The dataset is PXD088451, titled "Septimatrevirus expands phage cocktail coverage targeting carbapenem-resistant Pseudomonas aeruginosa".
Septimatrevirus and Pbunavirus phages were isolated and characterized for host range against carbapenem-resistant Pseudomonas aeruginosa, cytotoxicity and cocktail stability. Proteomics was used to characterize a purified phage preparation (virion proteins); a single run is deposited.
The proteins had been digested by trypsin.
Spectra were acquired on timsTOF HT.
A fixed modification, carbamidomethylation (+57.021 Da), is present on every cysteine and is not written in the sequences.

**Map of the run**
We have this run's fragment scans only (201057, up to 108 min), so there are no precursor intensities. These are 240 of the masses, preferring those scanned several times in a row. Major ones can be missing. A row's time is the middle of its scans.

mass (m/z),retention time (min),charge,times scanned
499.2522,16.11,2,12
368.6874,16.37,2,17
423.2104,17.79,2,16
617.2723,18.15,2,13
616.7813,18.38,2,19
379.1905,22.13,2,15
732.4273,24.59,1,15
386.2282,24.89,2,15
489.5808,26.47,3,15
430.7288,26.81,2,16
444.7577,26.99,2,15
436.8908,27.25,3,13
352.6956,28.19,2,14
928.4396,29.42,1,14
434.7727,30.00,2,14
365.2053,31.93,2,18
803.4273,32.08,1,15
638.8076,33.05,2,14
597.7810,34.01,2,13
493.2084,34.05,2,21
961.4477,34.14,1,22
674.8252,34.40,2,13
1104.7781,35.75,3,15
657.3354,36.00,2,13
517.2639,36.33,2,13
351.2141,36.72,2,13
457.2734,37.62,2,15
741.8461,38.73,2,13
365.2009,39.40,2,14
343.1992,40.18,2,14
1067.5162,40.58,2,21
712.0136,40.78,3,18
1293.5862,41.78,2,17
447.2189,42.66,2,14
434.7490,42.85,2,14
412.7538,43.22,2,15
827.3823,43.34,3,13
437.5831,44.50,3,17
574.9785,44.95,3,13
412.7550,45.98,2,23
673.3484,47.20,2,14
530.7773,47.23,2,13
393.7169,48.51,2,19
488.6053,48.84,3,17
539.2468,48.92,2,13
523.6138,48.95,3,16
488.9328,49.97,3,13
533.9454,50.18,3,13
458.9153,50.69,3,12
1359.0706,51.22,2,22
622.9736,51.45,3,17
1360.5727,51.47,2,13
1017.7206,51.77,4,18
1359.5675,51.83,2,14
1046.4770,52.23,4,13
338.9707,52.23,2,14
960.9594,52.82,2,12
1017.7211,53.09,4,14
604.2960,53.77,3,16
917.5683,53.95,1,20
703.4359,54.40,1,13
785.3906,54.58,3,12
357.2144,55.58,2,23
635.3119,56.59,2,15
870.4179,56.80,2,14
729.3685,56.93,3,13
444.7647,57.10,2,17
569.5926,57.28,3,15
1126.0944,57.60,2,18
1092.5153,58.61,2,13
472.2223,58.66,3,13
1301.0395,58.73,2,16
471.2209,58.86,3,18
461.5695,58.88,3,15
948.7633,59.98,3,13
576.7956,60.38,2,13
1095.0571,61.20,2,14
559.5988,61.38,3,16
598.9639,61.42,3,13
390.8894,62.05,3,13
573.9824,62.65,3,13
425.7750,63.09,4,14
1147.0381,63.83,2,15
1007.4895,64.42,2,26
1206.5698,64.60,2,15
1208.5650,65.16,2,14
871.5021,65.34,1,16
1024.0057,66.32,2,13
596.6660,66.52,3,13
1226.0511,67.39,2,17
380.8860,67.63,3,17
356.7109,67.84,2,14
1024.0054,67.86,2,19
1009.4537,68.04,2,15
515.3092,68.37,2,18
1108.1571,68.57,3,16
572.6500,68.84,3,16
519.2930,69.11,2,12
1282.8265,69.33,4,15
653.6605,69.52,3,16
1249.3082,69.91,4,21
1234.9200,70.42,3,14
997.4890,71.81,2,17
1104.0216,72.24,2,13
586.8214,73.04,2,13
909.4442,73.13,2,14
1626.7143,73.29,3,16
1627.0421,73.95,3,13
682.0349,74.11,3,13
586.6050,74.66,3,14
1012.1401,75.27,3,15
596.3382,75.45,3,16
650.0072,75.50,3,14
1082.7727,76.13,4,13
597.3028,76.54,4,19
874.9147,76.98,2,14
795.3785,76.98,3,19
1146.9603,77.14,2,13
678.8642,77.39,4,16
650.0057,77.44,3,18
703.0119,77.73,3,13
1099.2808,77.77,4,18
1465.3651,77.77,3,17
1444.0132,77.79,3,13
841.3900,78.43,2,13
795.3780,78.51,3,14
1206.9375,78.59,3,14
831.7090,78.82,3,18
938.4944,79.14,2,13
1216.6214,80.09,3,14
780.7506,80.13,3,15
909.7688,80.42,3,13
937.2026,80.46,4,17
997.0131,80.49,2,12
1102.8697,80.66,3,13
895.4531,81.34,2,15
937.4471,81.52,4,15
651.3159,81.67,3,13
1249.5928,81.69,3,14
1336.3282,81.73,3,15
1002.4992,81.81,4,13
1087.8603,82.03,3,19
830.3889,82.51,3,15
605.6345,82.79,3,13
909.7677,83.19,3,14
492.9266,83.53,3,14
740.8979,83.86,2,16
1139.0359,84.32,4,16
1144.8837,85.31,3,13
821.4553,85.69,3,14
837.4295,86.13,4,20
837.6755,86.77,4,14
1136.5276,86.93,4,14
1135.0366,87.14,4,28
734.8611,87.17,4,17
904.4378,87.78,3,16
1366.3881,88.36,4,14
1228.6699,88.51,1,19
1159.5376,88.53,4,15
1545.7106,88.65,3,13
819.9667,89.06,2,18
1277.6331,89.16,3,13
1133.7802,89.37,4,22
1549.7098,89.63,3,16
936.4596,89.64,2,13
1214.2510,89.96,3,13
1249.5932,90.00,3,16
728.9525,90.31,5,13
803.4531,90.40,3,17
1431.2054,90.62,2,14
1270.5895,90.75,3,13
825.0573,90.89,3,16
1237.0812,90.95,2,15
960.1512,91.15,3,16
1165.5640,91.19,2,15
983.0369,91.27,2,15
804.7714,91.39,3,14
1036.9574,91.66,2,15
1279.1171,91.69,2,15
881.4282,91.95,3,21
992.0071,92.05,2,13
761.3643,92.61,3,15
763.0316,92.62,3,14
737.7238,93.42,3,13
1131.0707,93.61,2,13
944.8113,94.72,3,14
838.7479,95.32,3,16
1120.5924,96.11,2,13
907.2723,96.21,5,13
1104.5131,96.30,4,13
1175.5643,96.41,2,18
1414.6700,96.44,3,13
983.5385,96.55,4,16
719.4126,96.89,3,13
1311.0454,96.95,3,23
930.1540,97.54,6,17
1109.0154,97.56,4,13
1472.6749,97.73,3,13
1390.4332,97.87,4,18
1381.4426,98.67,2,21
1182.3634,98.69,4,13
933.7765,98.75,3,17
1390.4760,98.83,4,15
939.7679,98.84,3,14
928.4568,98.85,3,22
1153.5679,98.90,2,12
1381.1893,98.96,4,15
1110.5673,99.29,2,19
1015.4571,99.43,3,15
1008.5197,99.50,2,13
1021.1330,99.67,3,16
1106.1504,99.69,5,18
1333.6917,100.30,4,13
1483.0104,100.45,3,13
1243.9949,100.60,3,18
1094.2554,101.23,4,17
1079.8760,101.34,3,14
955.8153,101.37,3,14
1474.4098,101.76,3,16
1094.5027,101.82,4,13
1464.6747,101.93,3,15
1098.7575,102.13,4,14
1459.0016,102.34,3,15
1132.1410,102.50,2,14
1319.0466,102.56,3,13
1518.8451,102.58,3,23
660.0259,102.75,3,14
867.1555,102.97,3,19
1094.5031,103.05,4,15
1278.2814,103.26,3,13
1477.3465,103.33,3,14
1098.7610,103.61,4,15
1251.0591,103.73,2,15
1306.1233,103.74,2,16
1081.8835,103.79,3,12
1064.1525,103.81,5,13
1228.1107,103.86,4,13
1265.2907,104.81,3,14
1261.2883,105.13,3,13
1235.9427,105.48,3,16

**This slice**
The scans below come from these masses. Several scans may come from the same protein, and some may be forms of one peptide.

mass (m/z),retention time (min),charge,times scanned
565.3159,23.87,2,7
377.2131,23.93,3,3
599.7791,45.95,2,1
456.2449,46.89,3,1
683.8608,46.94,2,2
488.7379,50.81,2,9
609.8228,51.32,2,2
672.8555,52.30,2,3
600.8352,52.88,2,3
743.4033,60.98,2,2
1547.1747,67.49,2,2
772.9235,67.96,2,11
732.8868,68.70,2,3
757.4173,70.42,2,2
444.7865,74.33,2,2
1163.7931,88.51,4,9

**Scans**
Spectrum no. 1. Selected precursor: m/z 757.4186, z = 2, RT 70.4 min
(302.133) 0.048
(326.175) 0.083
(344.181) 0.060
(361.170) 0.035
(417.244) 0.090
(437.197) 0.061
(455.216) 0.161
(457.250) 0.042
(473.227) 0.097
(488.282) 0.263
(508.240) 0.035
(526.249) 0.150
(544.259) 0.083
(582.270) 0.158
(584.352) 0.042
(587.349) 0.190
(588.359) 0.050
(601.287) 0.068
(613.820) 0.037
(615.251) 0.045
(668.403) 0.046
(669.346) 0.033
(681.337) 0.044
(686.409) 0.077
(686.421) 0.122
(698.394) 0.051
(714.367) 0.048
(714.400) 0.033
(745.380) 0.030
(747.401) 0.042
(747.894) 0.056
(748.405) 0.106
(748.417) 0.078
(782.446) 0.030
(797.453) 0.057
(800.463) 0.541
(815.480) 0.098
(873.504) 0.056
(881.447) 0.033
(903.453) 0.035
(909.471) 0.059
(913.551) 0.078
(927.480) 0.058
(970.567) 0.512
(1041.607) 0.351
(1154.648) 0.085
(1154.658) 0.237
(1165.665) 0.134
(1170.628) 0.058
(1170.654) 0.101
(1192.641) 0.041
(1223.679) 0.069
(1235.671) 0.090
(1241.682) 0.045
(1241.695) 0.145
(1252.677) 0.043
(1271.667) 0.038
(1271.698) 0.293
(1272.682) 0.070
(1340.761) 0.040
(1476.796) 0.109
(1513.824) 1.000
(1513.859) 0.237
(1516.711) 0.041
Assignment: ELTEAGLNVVALER, probability 99%
Fragment matches:
* 417.244 = y3+
* 488.282 = y4+
* 587.349 = y5+
* 686.421 = y6+
* 800.463 = y7+
* 913.551 = y8+
* 970.567 = y9+
* 1041.607 = y10+
* 1170.654 = y11+
* 1271.698 = y12+
* 344.181 = b3+
* 473.227 = b4+
* 544.259 = b5+
* 601.287 = b6+
* 714.367 = b7+
* 927.480 = b9+
* 668.403 = y6-H2O+
* 782.446 = y7-H2O+
* 326.175 = b3-H2O+
* 455.216 = b4-H2O+
* 526.249 = b5-H2O+
* 909.471 = b9-H2O+
* 1192.641 = b12-H2O+
* 748.405 = parent-H2O++
* 1513.824 = parent+
* 302.133 = int TEA

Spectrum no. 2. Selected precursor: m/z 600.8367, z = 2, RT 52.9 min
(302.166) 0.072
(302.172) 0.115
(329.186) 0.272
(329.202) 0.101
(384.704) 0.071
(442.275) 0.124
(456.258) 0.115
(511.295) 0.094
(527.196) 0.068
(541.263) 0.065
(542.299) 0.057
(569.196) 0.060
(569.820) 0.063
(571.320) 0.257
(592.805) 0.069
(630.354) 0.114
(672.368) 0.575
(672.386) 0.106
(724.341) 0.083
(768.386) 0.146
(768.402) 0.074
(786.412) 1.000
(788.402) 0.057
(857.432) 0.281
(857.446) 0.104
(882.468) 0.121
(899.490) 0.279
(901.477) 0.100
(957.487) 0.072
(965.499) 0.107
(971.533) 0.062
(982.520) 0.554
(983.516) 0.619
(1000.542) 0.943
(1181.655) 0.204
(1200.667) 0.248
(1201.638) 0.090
Assignment: TVTLNTELPGR, probability 99%
Fragment matches:
* 442.275 = y4+
* 571.320 = y5+
* 672.368 = y6+
* 786.412 = y7+
* 899.490 = y8+
* 1000.542 = y9+
* 302.172 = b3+
* 630.354 = b6+
* 768.402 = y7-H2O+
* 384.704 = y7-H2O++
* 882.468 = y8-NH3+
* 982.520 = y9-H2O+
* 983.516 = y9-NH3+
* 511.295 = b5-H2O+

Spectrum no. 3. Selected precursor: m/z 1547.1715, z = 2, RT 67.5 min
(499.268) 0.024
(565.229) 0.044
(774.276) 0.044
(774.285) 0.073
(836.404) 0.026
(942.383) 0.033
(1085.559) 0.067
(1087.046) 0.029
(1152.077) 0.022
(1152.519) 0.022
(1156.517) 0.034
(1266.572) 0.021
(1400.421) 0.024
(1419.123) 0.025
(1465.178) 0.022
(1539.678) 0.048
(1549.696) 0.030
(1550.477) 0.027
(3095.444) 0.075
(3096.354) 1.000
Assignment: unassigned

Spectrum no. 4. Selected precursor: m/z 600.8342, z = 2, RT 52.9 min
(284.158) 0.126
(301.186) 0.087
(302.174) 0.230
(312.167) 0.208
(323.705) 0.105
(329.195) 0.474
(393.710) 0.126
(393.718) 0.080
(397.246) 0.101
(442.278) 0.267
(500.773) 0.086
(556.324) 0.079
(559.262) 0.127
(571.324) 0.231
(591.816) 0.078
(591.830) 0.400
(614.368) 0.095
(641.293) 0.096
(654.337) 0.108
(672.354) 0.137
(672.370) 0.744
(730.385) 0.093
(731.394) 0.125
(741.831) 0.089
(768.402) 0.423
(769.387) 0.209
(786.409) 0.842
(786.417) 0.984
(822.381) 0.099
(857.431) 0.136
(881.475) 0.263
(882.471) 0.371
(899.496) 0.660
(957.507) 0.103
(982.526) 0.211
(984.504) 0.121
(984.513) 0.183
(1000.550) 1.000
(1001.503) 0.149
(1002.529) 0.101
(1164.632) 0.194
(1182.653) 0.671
Same precursor as scan 2 and at about the same time. Shared peaks include scan 2's b3+, y4+, y5+, y6+, y7+, y8+ and y9+.
Assignment: TVTLNTELPGR, probability 99%
Fragment matches:
* 329.195 = y3+
* 442.278 = y4+
* 571.324 = y5+
* 672.370 = y6+
* 786.409 = y7+
* 393.710 = y7++
* 899.496 = y8+
* 1000.550 = y9+
* 500.773 = y9++
* 302.174 = b3+
* 312.167 = y3-NH3+
* 768.402 = y7-H2O+
* 769.387 = y7-NH3+
* 881.475 = y8-H2O+
* 882.471 = y8-NH3+
* 982.526 = y9-H2O+
* 284.158 = b3-H2O+
* 397.246 = b4-H2O+
* 591.830 = parent-H2O++

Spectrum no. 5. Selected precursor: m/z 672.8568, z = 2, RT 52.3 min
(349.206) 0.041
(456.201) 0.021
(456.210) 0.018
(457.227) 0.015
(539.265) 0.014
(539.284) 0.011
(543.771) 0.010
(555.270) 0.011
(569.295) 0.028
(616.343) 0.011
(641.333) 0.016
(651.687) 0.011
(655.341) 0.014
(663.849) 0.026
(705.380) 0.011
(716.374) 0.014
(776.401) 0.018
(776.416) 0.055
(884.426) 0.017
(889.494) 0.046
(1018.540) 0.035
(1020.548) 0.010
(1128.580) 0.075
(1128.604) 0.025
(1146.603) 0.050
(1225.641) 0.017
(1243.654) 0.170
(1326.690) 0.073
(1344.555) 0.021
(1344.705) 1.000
Assignment: TPQEIANELTTK, probability 99%
Fragment matches:
* 349.206 = y3+
* 705.380 = y6+
* 776.416 = y7+
* 889.494 = y8+
* 1018.540 = y9+
* 1146.603 = y10+
* 1243.654 = y11+
* 456.210 = b4+
* 569.295 = b5+
* 1225.641 = y11-H2O+
* 663.849 = parent-H2O++
* 1344.705 = parent+
* 539.284 = int PQEIA

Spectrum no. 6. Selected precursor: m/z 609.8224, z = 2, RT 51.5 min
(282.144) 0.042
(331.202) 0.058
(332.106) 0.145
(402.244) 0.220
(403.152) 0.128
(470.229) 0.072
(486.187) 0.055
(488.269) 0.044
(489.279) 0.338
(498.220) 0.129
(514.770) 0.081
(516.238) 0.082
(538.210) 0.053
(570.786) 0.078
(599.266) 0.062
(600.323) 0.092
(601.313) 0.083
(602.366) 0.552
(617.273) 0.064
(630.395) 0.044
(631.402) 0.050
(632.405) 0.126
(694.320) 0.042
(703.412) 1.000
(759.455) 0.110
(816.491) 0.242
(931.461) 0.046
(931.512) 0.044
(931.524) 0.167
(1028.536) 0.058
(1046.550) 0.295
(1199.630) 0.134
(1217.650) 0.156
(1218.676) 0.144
Assignment: ATDDLTLSAGVR, probability 99%
Fragment matches:
* 331.202 = y3+
* 402.244 = y4+
* 489.279 = y5+
* 602.366 = y6+
* 703.412 = y7+
* 816.491 = y8+
* 931.524 = y9+
* 1046.550 = y10+
* 403.152 = b4+
* 516.238 = b5+
* 617.273 = b6+
* 1028.536 = y10-H2O+
* 514.770 = y10-H2O++
* 498.220 = b5-H2O+
* 599.266 = b6-H2O+
* 601.313 = parent-NH3++

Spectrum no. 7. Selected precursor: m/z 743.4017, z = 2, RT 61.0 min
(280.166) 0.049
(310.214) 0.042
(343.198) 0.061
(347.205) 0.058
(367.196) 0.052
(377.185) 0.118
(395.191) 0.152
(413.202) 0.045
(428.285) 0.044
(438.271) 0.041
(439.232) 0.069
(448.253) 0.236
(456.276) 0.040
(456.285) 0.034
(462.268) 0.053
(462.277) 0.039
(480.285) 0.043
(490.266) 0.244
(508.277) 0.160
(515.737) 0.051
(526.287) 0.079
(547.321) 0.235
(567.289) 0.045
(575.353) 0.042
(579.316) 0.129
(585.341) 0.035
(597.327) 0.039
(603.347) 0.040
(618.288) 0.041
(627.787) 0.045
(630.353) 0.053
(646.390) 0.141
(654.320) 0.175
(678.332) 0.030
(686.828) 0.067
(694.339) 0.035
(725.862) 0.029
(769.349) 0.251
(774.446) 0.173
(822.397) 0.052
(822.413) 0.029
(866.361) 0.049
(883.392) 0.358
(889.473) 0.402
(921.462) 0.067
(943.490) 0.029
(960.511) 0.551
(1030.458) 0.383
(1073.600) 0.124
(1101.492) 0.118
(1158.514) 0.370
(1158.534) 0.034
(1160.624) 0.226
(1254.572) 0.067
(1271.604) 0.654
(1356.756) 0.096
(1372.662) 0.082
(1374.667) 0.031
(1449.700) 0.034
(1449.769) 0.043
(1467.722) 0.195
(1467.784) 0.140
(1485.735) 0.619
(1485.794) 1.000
Assignment: EPVSLADQVVTATR, probability 99%
Fragment matches:
* 347.205 = y3+
* 448.253 = y4+
* 547.321 = y5+
* 646.390 = y6+
* 774.446 = y7+
* 889.473 = y8+
* 960.511 = y9+
* 1073.600 = y10+
* 1160.624 = y11+
* 630.353 = y12++
* 1356.756 = y13+
* 413.202 = b4+
* 526.287 = b5+
* 597.327 = b6+
* 943.490 = y9-NH3+
* 395.191 = b4-H2O+
* 508.277 = b5-H2O+
* 579.316 = b6-H2O+
* 694.339 = b7-H2O+
* 822.397 = b8-H2O+
* 921.462 = b9-H2O+
* 1485.794 = parent+

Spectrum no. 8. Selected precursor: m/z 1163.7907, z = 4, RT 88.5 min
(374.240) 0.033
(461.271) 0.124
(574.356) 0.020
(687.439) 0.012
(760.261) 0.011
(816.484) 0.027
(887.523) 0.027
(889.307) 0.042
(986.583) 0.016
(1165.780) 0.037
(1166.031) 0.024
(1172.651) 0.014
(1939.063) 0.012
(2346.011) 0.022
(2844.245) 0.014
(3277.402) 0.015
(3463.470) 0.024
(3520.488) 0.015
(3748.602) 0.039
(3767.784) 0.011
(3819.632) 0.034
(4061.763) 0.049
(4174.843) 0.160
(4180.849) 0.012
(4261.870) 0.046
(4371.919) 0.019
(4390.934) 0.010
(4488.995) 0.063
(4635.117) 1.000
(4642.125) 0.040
Assignment: no confident match

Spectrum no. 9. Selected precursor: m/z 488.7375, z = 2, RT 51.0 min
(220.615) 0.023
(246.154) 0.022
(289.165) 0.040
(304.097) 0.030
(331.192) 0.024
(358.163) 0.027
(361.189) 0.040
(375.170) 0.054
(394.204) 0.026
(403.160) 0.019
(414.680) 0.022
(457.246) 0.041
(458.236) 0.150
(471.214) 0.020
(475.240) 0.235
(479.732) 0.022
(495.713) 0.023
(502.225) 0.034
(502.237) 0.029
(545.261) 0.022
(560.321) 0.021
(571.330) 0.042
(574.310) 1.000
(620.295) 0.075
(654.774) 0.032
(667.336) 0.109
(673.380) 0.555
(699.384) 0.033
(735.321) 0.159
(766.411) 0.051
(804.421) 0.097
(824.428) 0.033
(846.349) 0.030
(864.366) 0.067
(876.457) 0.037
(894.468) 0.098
Assignment: unknown

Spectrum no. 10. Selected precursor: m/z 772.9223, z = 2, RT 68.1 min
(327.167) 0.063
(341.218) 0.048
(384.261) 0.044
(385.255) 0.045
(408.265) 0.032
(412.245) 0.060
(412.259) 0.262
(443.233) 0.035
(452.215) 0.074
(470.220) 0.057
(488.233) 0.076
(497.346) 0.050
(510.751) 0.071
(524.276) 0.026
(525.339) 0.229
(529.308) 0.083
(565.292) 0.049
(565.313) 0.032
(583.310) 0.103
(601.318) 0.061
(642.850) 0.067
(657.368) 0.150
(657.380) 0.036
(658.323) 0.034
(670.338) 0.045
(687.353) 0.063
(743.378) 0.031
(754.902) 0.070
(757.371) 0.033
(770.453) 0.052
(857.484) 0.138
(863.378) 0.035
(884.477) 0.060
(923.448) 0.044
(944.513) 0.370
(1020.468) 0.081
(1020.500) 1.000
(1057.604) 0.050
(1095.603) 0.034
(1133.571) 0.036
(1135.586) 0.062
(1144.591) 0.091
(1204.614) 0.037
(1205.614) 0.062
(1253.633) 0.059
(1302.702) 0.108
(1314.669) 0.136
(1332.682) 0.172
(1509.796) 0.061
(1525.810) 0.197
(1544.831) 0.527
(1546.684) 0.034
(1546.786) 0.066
Assignment: ELSGTLSSIQGSLPR, probability 99%
Fragment matches:
* 385.255 = y3+
* 529.308 = y5+
* 657.368 = y6+
* 770.453 = y7+
* 857.484 = y8+
* 944.513 = y9+
* 1057.604 = y10+
* 1302.702 = y13+
* 488.233 = b5+
* 601.318 = b6+
* 642.850 = y13-H2O++
* 470.220 = b5-H2O+
* 583.310 = b6-H2O+
* 670.338 = b7-H2O+
* 757.371 = b8-H2O+
* 1544.831 = parent+
Likely interfering peptide: IVQAIPNEVESFAK, charge 2, m/z 772.92; its peaks: b3+ 341.218, b4+ 412.259, b5+ 525.339, y8+ 923.448, y9+ 1020.500, y11+ 1204.614, y12+ 1332.682

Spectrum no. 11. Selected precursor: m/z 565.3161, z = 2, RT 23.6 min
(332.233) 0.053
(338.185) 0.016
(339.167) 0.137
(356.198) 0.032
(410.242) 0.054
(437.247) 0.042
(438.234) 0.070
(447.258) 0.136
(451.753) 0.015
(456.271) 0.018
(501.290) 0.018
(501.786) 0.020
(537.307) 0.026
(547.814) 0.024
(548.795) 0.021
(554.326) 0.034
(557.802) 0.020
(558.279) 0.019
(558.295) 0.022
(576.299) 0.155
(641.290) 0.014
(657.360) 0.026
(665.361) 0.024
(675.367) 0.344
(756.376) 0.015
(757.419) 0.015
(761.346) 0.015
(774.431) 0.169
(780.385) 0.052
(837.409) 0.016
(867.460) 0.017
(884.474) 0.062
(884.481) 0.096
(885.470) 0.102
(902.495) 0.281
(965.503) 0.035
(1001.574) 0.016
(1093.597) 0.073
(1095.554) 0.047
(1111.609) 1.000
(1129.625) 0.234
Assignment: QVQVVEDGKK, probability 99%
Fragment matches:
* 332.233 = y3+
* 447.258 = y4+
* 576.299 = y5+
* 675.367 = y6+
* 338.185 = y6++
* 774.431 = y7+
* 902.495 = y8+
* 451.753 = y8++
* 1001.574 = y9+
* 501.290 = y9++
* 356.198 = b3+
* 554.326 = b5+
* 558.295 = y5-H2O+
* 657.360 = y6-H2O+
* 757.419 = y7-NH3+
* 884.481 = y8-H2O+
* 885.470 = y8-NH3+
* 339.167 = b3-NH3+
* 437.247 = b4-H2O+
* 438.234 = b4-NH3+
* 537.307 = b5-NH3+
* 665.361 = b6-H2O+
* 780.385 = b7-H2O+
* 837.409 = b8-H2O+
* 965.503 = b9-H2O+
* 1129.625 = parent+

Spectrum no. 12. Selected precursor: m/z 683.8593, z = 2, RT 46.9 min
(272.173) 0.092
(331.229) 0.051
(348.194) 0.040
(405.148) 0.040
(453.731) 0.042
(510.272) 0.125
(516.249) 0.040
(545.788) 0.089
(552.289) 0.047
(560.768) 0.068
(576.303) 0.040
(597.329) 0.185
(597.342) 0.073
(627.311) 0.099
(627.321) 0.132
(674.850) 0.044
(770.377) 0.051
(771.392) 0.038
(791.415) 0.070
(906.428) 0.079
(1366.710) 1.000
Assignment: IYAIDGHPVEPR, probability 99%
Fragment matches:
* 272.173 = y2+
* 597.329 = y5+
* 791.415 = y7+
* 906.428 = y8+
* 453.731 = y8++
* 510.272 = y9++
* 545.788 = y10++
* 627.321 = y11++
* 348.194 = b3+
* 576.303 = b5+
* 770.377 = b7+
* 674.850 = parent-H2O++
* 1366.710 = parent+

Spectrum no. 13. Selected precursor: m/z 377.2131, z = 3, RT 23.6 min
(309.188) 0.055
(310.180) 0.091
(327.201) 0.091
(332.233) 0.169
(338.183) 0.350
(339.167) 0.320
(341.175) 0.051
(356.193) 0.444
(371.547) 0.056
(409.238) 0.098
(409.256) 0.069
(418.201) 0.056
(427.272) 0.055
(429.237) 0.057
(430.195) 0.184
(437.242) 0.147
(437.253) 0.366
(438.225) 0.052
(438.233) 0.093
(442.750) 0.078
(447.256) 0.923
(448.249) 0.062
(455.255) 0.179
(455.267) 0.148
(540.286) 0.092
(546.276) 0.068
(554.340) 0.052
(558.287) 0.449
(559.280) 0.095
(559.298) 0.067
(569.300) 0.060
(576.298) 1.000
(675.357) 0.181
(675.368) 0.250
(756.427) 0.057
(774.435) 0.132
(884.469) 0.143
Same neutral mass as scan 11, at another charge and at about the same time. Recurring here: that scan's b3+, y3+, y4+, y5+, y6+ and y7+.
Assignment: QVQVVEDGKK, probability 99%
Fragment matches:
* 332.233 = y3+
* 447.256 = y4+
* 576.298 = y5+
* 675.368 = y6+
* 774.435 = y7+
* 356.193 = b3+
* 558.287 = y5-H2O+
* 756.427 = y7-H2O+
* 442.750 = y8-H2O++
* 339.167 = b3-NH3+
* 437.253 = b4-H2O+
* 438.233 = b4-NH3+
* 327.201 = int VQV
* 430.195 = int EDGK

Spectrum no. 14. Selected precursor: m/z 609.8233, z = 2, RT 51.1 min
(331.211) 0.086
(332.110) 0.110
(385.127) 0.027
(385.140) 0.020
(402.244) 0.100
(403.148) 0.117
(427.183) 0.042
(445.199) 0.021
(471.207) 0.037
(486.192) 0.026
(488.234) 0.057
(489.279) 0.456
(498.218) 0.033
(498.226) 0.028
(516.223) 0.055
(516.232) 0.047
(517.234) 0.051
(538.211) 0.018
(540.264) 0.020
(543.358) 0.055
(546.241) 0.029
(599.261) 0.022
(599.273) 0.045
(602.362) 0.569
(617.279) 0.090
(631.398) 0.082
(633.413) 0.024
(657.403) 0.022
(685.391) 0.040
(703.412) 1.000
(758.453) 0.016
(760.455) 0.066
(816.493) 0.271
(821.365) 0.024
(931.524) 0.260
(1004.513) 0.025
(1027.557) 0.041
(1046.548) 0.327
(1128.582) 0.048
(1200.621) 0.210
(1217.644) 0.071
Same precursor as scan 6 and at about the same time. Shared peaks include that scan's y3+, y4+, y5+, y6+, y7+, y8+, y9+ and y10+.
Assignment: ATDDLTLSAGVR, probability 99%
Fragment matches:
* 331.211 = y3+
* 402.244 = y4+
* 489.279 = y5+
* 602.362 = y6+
* 703.412 = y7+
* 816.493 = y8+
* 931.524 = y9+
* 1046.548 = y10+
* 403.148 = b4+
* 516.232 = b5+
* 617.279 = b6+
* 685.391 = y7-H2O+
* 385.140 = b4-H2O+
* 498.218 = b5-H2O+
* 599.261 = b6-H2O+
* 488.234 = a5+
* 332.110 = int TDD

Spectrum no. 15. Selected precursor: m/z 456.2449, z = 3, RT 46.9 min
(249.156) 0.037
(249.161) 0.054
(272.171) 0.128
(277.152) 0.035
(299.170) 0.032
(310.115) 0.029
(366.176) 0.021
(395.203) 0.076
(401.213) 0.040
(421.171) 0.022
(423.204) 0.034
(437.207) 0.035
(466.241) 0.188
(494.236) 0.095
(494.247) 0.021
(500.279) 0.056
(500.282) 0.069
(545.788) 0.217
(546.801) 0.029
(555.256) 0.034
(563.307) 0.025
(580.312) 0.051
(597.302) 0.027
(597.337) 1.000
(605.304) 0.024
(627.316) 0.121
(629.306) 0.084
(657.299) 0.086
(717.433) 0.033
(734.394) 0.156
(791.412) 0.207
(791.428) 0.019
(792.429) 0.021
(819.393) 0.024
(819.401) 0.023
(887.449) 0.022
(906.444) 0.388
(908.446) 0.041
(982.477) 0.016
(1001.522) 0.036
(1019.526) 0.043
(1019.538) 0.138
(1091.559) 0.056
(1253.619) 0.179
Same neutral mass as scan 12, in a different charge state and at about the same time. Shared peaks include that scan's y2+, y5+, y7+, y8+, y10++ and y11++.
Assignment: IYAIDGHPVEPR, probability 99%
Fragment matches:
* 272.171 = y2+
* 401.213 = y3+
* 500.282 = y4+
* 597.337 = y5+
* 299.170 = y5++
* 734.394 = y6+
* 791.412 = y7+
* 906.444 = y8+
* 1019.526 = y9+
* 545.788 = y10++
* 1253.619 = y11+
* 627.316 = y11++
* 277.152 = b2+
* 580.312 = y5-NH3+
* 1001.522 = y9-H2O+
* 249.161 = a2+
* 310.115 = int DGH

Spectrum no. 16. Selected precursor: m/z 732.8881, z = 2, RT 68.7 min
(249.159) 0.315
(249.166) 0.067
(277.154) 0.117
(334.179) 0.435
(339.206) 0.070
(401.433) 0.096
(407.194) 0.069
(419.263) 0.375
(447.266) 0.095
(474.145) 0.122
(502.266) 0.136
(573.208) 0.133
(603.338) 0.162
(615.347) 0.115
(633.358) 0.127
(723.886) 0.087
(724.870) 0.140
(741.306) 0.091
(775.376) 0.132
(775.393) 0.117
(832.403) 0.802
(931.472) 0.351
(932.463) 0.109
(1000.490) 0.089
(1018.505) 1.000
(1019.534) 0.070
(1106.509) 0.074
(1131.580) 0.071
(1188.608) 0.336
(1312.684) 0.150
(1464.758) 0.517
Assignment: YIGISVGGDEDVLK, probability 99%
Fragment matches:
* 603.338 = y5+
* 775.376 = y7+
* 832.403 = y8+
* 931.472 = y9+
* 1018.505 = y10+
* 1131.580 = y11+
* 1188.608 = y12+
* 277.154 = b2+
* 334.179 = b3+
* 447.266 = b4+
* 633.358 = b6+
* 1106.509 = b11+
* 1000.490 = y10-H2O+
* 615.347 = b6-H2O+
* 249.159 = a2+
* 419.263 = a4+
* 723.886 = parent-H2O++
* 1464.758 = parent+

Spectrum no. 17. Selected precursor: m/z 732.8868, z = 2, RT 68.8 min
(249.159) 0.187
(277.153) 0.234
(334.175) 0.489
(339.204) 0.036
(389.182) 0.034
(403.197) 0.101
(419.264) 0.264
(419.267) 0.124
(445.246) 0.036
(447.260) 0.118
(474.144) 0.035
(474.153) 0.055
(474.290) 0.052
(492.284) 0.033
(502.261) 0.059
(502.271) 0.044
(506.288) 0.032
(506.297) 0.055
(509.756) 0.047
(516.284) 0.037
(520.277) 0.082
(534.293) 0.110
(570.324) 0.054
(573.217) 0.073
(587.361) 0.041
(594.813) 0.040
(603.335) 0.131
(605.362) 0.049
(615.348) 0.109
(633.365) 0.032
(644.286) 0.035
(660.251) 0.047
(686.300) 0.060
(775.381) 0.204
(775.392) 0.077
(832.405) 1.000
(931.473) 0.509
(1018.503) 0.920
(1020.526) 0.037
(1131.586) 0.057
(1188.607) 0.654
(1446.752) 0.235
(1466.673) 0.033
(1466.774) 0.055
The same precursor as scan 16 and at about the same time. Recurring here: that scan's b6+, y5+, y7+, y8+, y9+, y10+, y11+ and y12+.
Assignment: YIGISVGGDEDVLK, probability 99%
Fragment matches:
* 474.290 = y4+
* 603.335 = y5+
* 775.381 = y7+
* 832.405 = y8+
* 931.473 = y9+
* 1018.503 = y10+
* 509.756 = y10++
* 1131.586 = y11+
* 1188.607 = y12+
* 594.813 = y12++
* 277.153 = b2+
* 334.175 = b3+
* 447.260 = b4+
* 534.293 = b5+
* 633.365 = b6+
* 516.284 = b5-H2O+
* 615.348 = b6-H2O+
* 249.159 = a2+
* 419.264 = a4+
* 506.297 = a5+
* 605.362 = a6+

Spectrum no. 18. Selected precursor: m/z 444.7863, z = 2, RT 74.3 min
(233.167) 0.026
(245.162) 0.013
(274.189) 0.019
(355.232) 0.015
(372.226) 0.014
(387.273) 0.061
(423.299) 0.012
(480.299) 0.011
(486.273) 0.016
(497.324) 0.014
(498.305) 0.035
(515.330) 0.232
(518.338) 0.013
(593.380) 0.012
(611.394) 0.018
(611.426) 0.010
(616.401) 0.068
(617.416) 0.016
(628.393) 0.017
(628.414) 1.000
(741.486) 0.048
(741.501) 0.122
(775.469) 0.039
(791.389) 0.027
Assignment: FILQLVR, probability 99%
Fragment matches:
* 274.189 = y2+
* 387.273 = y3+
* 515.330 = y4+
* 628.414 = y5+
* 741.501 = y6+
* 497.324 = y4-H2O+
* 498.305 = y4-NH3+
* 611.394 = y5-NH3+
* 233.167 = a2+

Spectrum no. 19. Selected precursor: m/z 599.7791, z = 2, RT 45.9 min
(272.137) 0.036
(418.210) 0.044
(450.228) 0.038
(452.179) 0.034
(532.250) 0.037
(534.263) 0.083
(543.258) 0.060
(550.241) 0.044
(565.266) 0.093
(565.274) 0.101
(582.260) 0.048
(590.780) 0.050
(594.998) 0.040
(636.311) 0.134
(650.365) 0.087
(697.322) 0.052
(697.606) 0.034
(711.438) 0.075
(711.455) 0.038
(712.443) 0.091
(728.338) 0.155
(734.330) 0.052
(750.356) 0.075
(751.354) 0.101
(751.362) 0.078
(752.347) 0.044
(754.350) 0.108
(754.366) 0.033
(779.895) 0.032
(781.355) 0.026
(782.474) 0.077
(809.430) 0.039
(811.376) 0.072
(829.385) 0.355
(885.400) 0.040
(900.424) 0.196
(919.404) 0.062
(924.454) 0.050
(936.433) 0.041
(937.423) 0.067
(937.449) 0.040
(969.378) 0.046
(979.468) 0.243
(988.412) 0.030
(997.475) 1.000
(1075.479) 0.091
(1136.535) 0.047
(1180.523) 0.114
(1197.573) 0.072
Assignment: NSPATYFQDR, probability 99%
Fragment matches:
* 418.210 = y3+
* 565.274 = y4+
* 728.338 = y5+
* 829.385 = y6+
* 900.424 = y7+
* 997.475 = y8+
* 781.355 = b7+
* 272.137 = y2-H2O+
* 811.376 = y6-H2O+
* 979.468 = y8-H2O+
* 590.780 = parent-H2O++

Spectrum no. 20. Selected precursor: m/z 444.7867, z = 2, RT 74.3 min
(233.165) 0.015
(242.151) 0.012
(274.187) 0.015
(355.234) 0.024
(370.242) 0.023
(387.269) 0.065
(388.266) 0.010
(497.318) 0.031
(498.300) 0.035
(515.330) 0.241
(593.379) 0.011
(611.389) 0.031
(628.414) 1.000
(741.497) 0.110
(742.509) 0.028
Same precursor as scan 18 and at about the same time. Recurring here: that scan's y2+, y3+, y4+, y5+ and y6+.
Assignment: FILQLVR, probability 99%
Fragment matches:
* 274.187 = y2+
* 387.269 = y3+
* 515.330 = y4+
* 628.414 = y5+
* 741.497 = y6+
* 370.242 = y3-NH3+
* 497.318 = y4-H2O+
* 498.300 = y4-NH3+
* 611.389 = y5-NH3+
* 233.165 = a2+
* 242.151 = int LQ
* 355.234 = int ILQ

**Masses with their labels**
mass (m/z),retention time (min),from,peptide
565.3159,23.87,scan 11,QVQVVEDGKK
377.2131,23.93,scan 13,QVQVVEDGKK
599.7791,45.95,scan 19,NSPATYFQDR
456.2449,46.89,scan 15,IYAIDGHPVEPR
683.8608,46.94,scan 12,IYAIDGHPVEPR
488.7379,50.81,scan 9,not assigned
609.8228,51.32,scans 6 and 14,ATDDLTLSAGVR
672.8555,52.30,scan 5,TPQEIANELTTK
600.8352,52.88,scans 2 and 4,TVTLNTELPGR
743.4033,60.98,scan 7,EPVSLADQVVTATR
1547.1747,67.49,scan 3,not assigned
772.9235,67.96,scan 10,ELSGTLSSIQGSLPR
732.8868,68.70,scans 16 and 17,YIGISVGGDEDVLK
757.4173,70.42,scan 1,ELTEAGLNVVALER
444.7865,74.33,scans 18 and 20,FILQLVR
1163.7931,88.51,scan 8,not assigned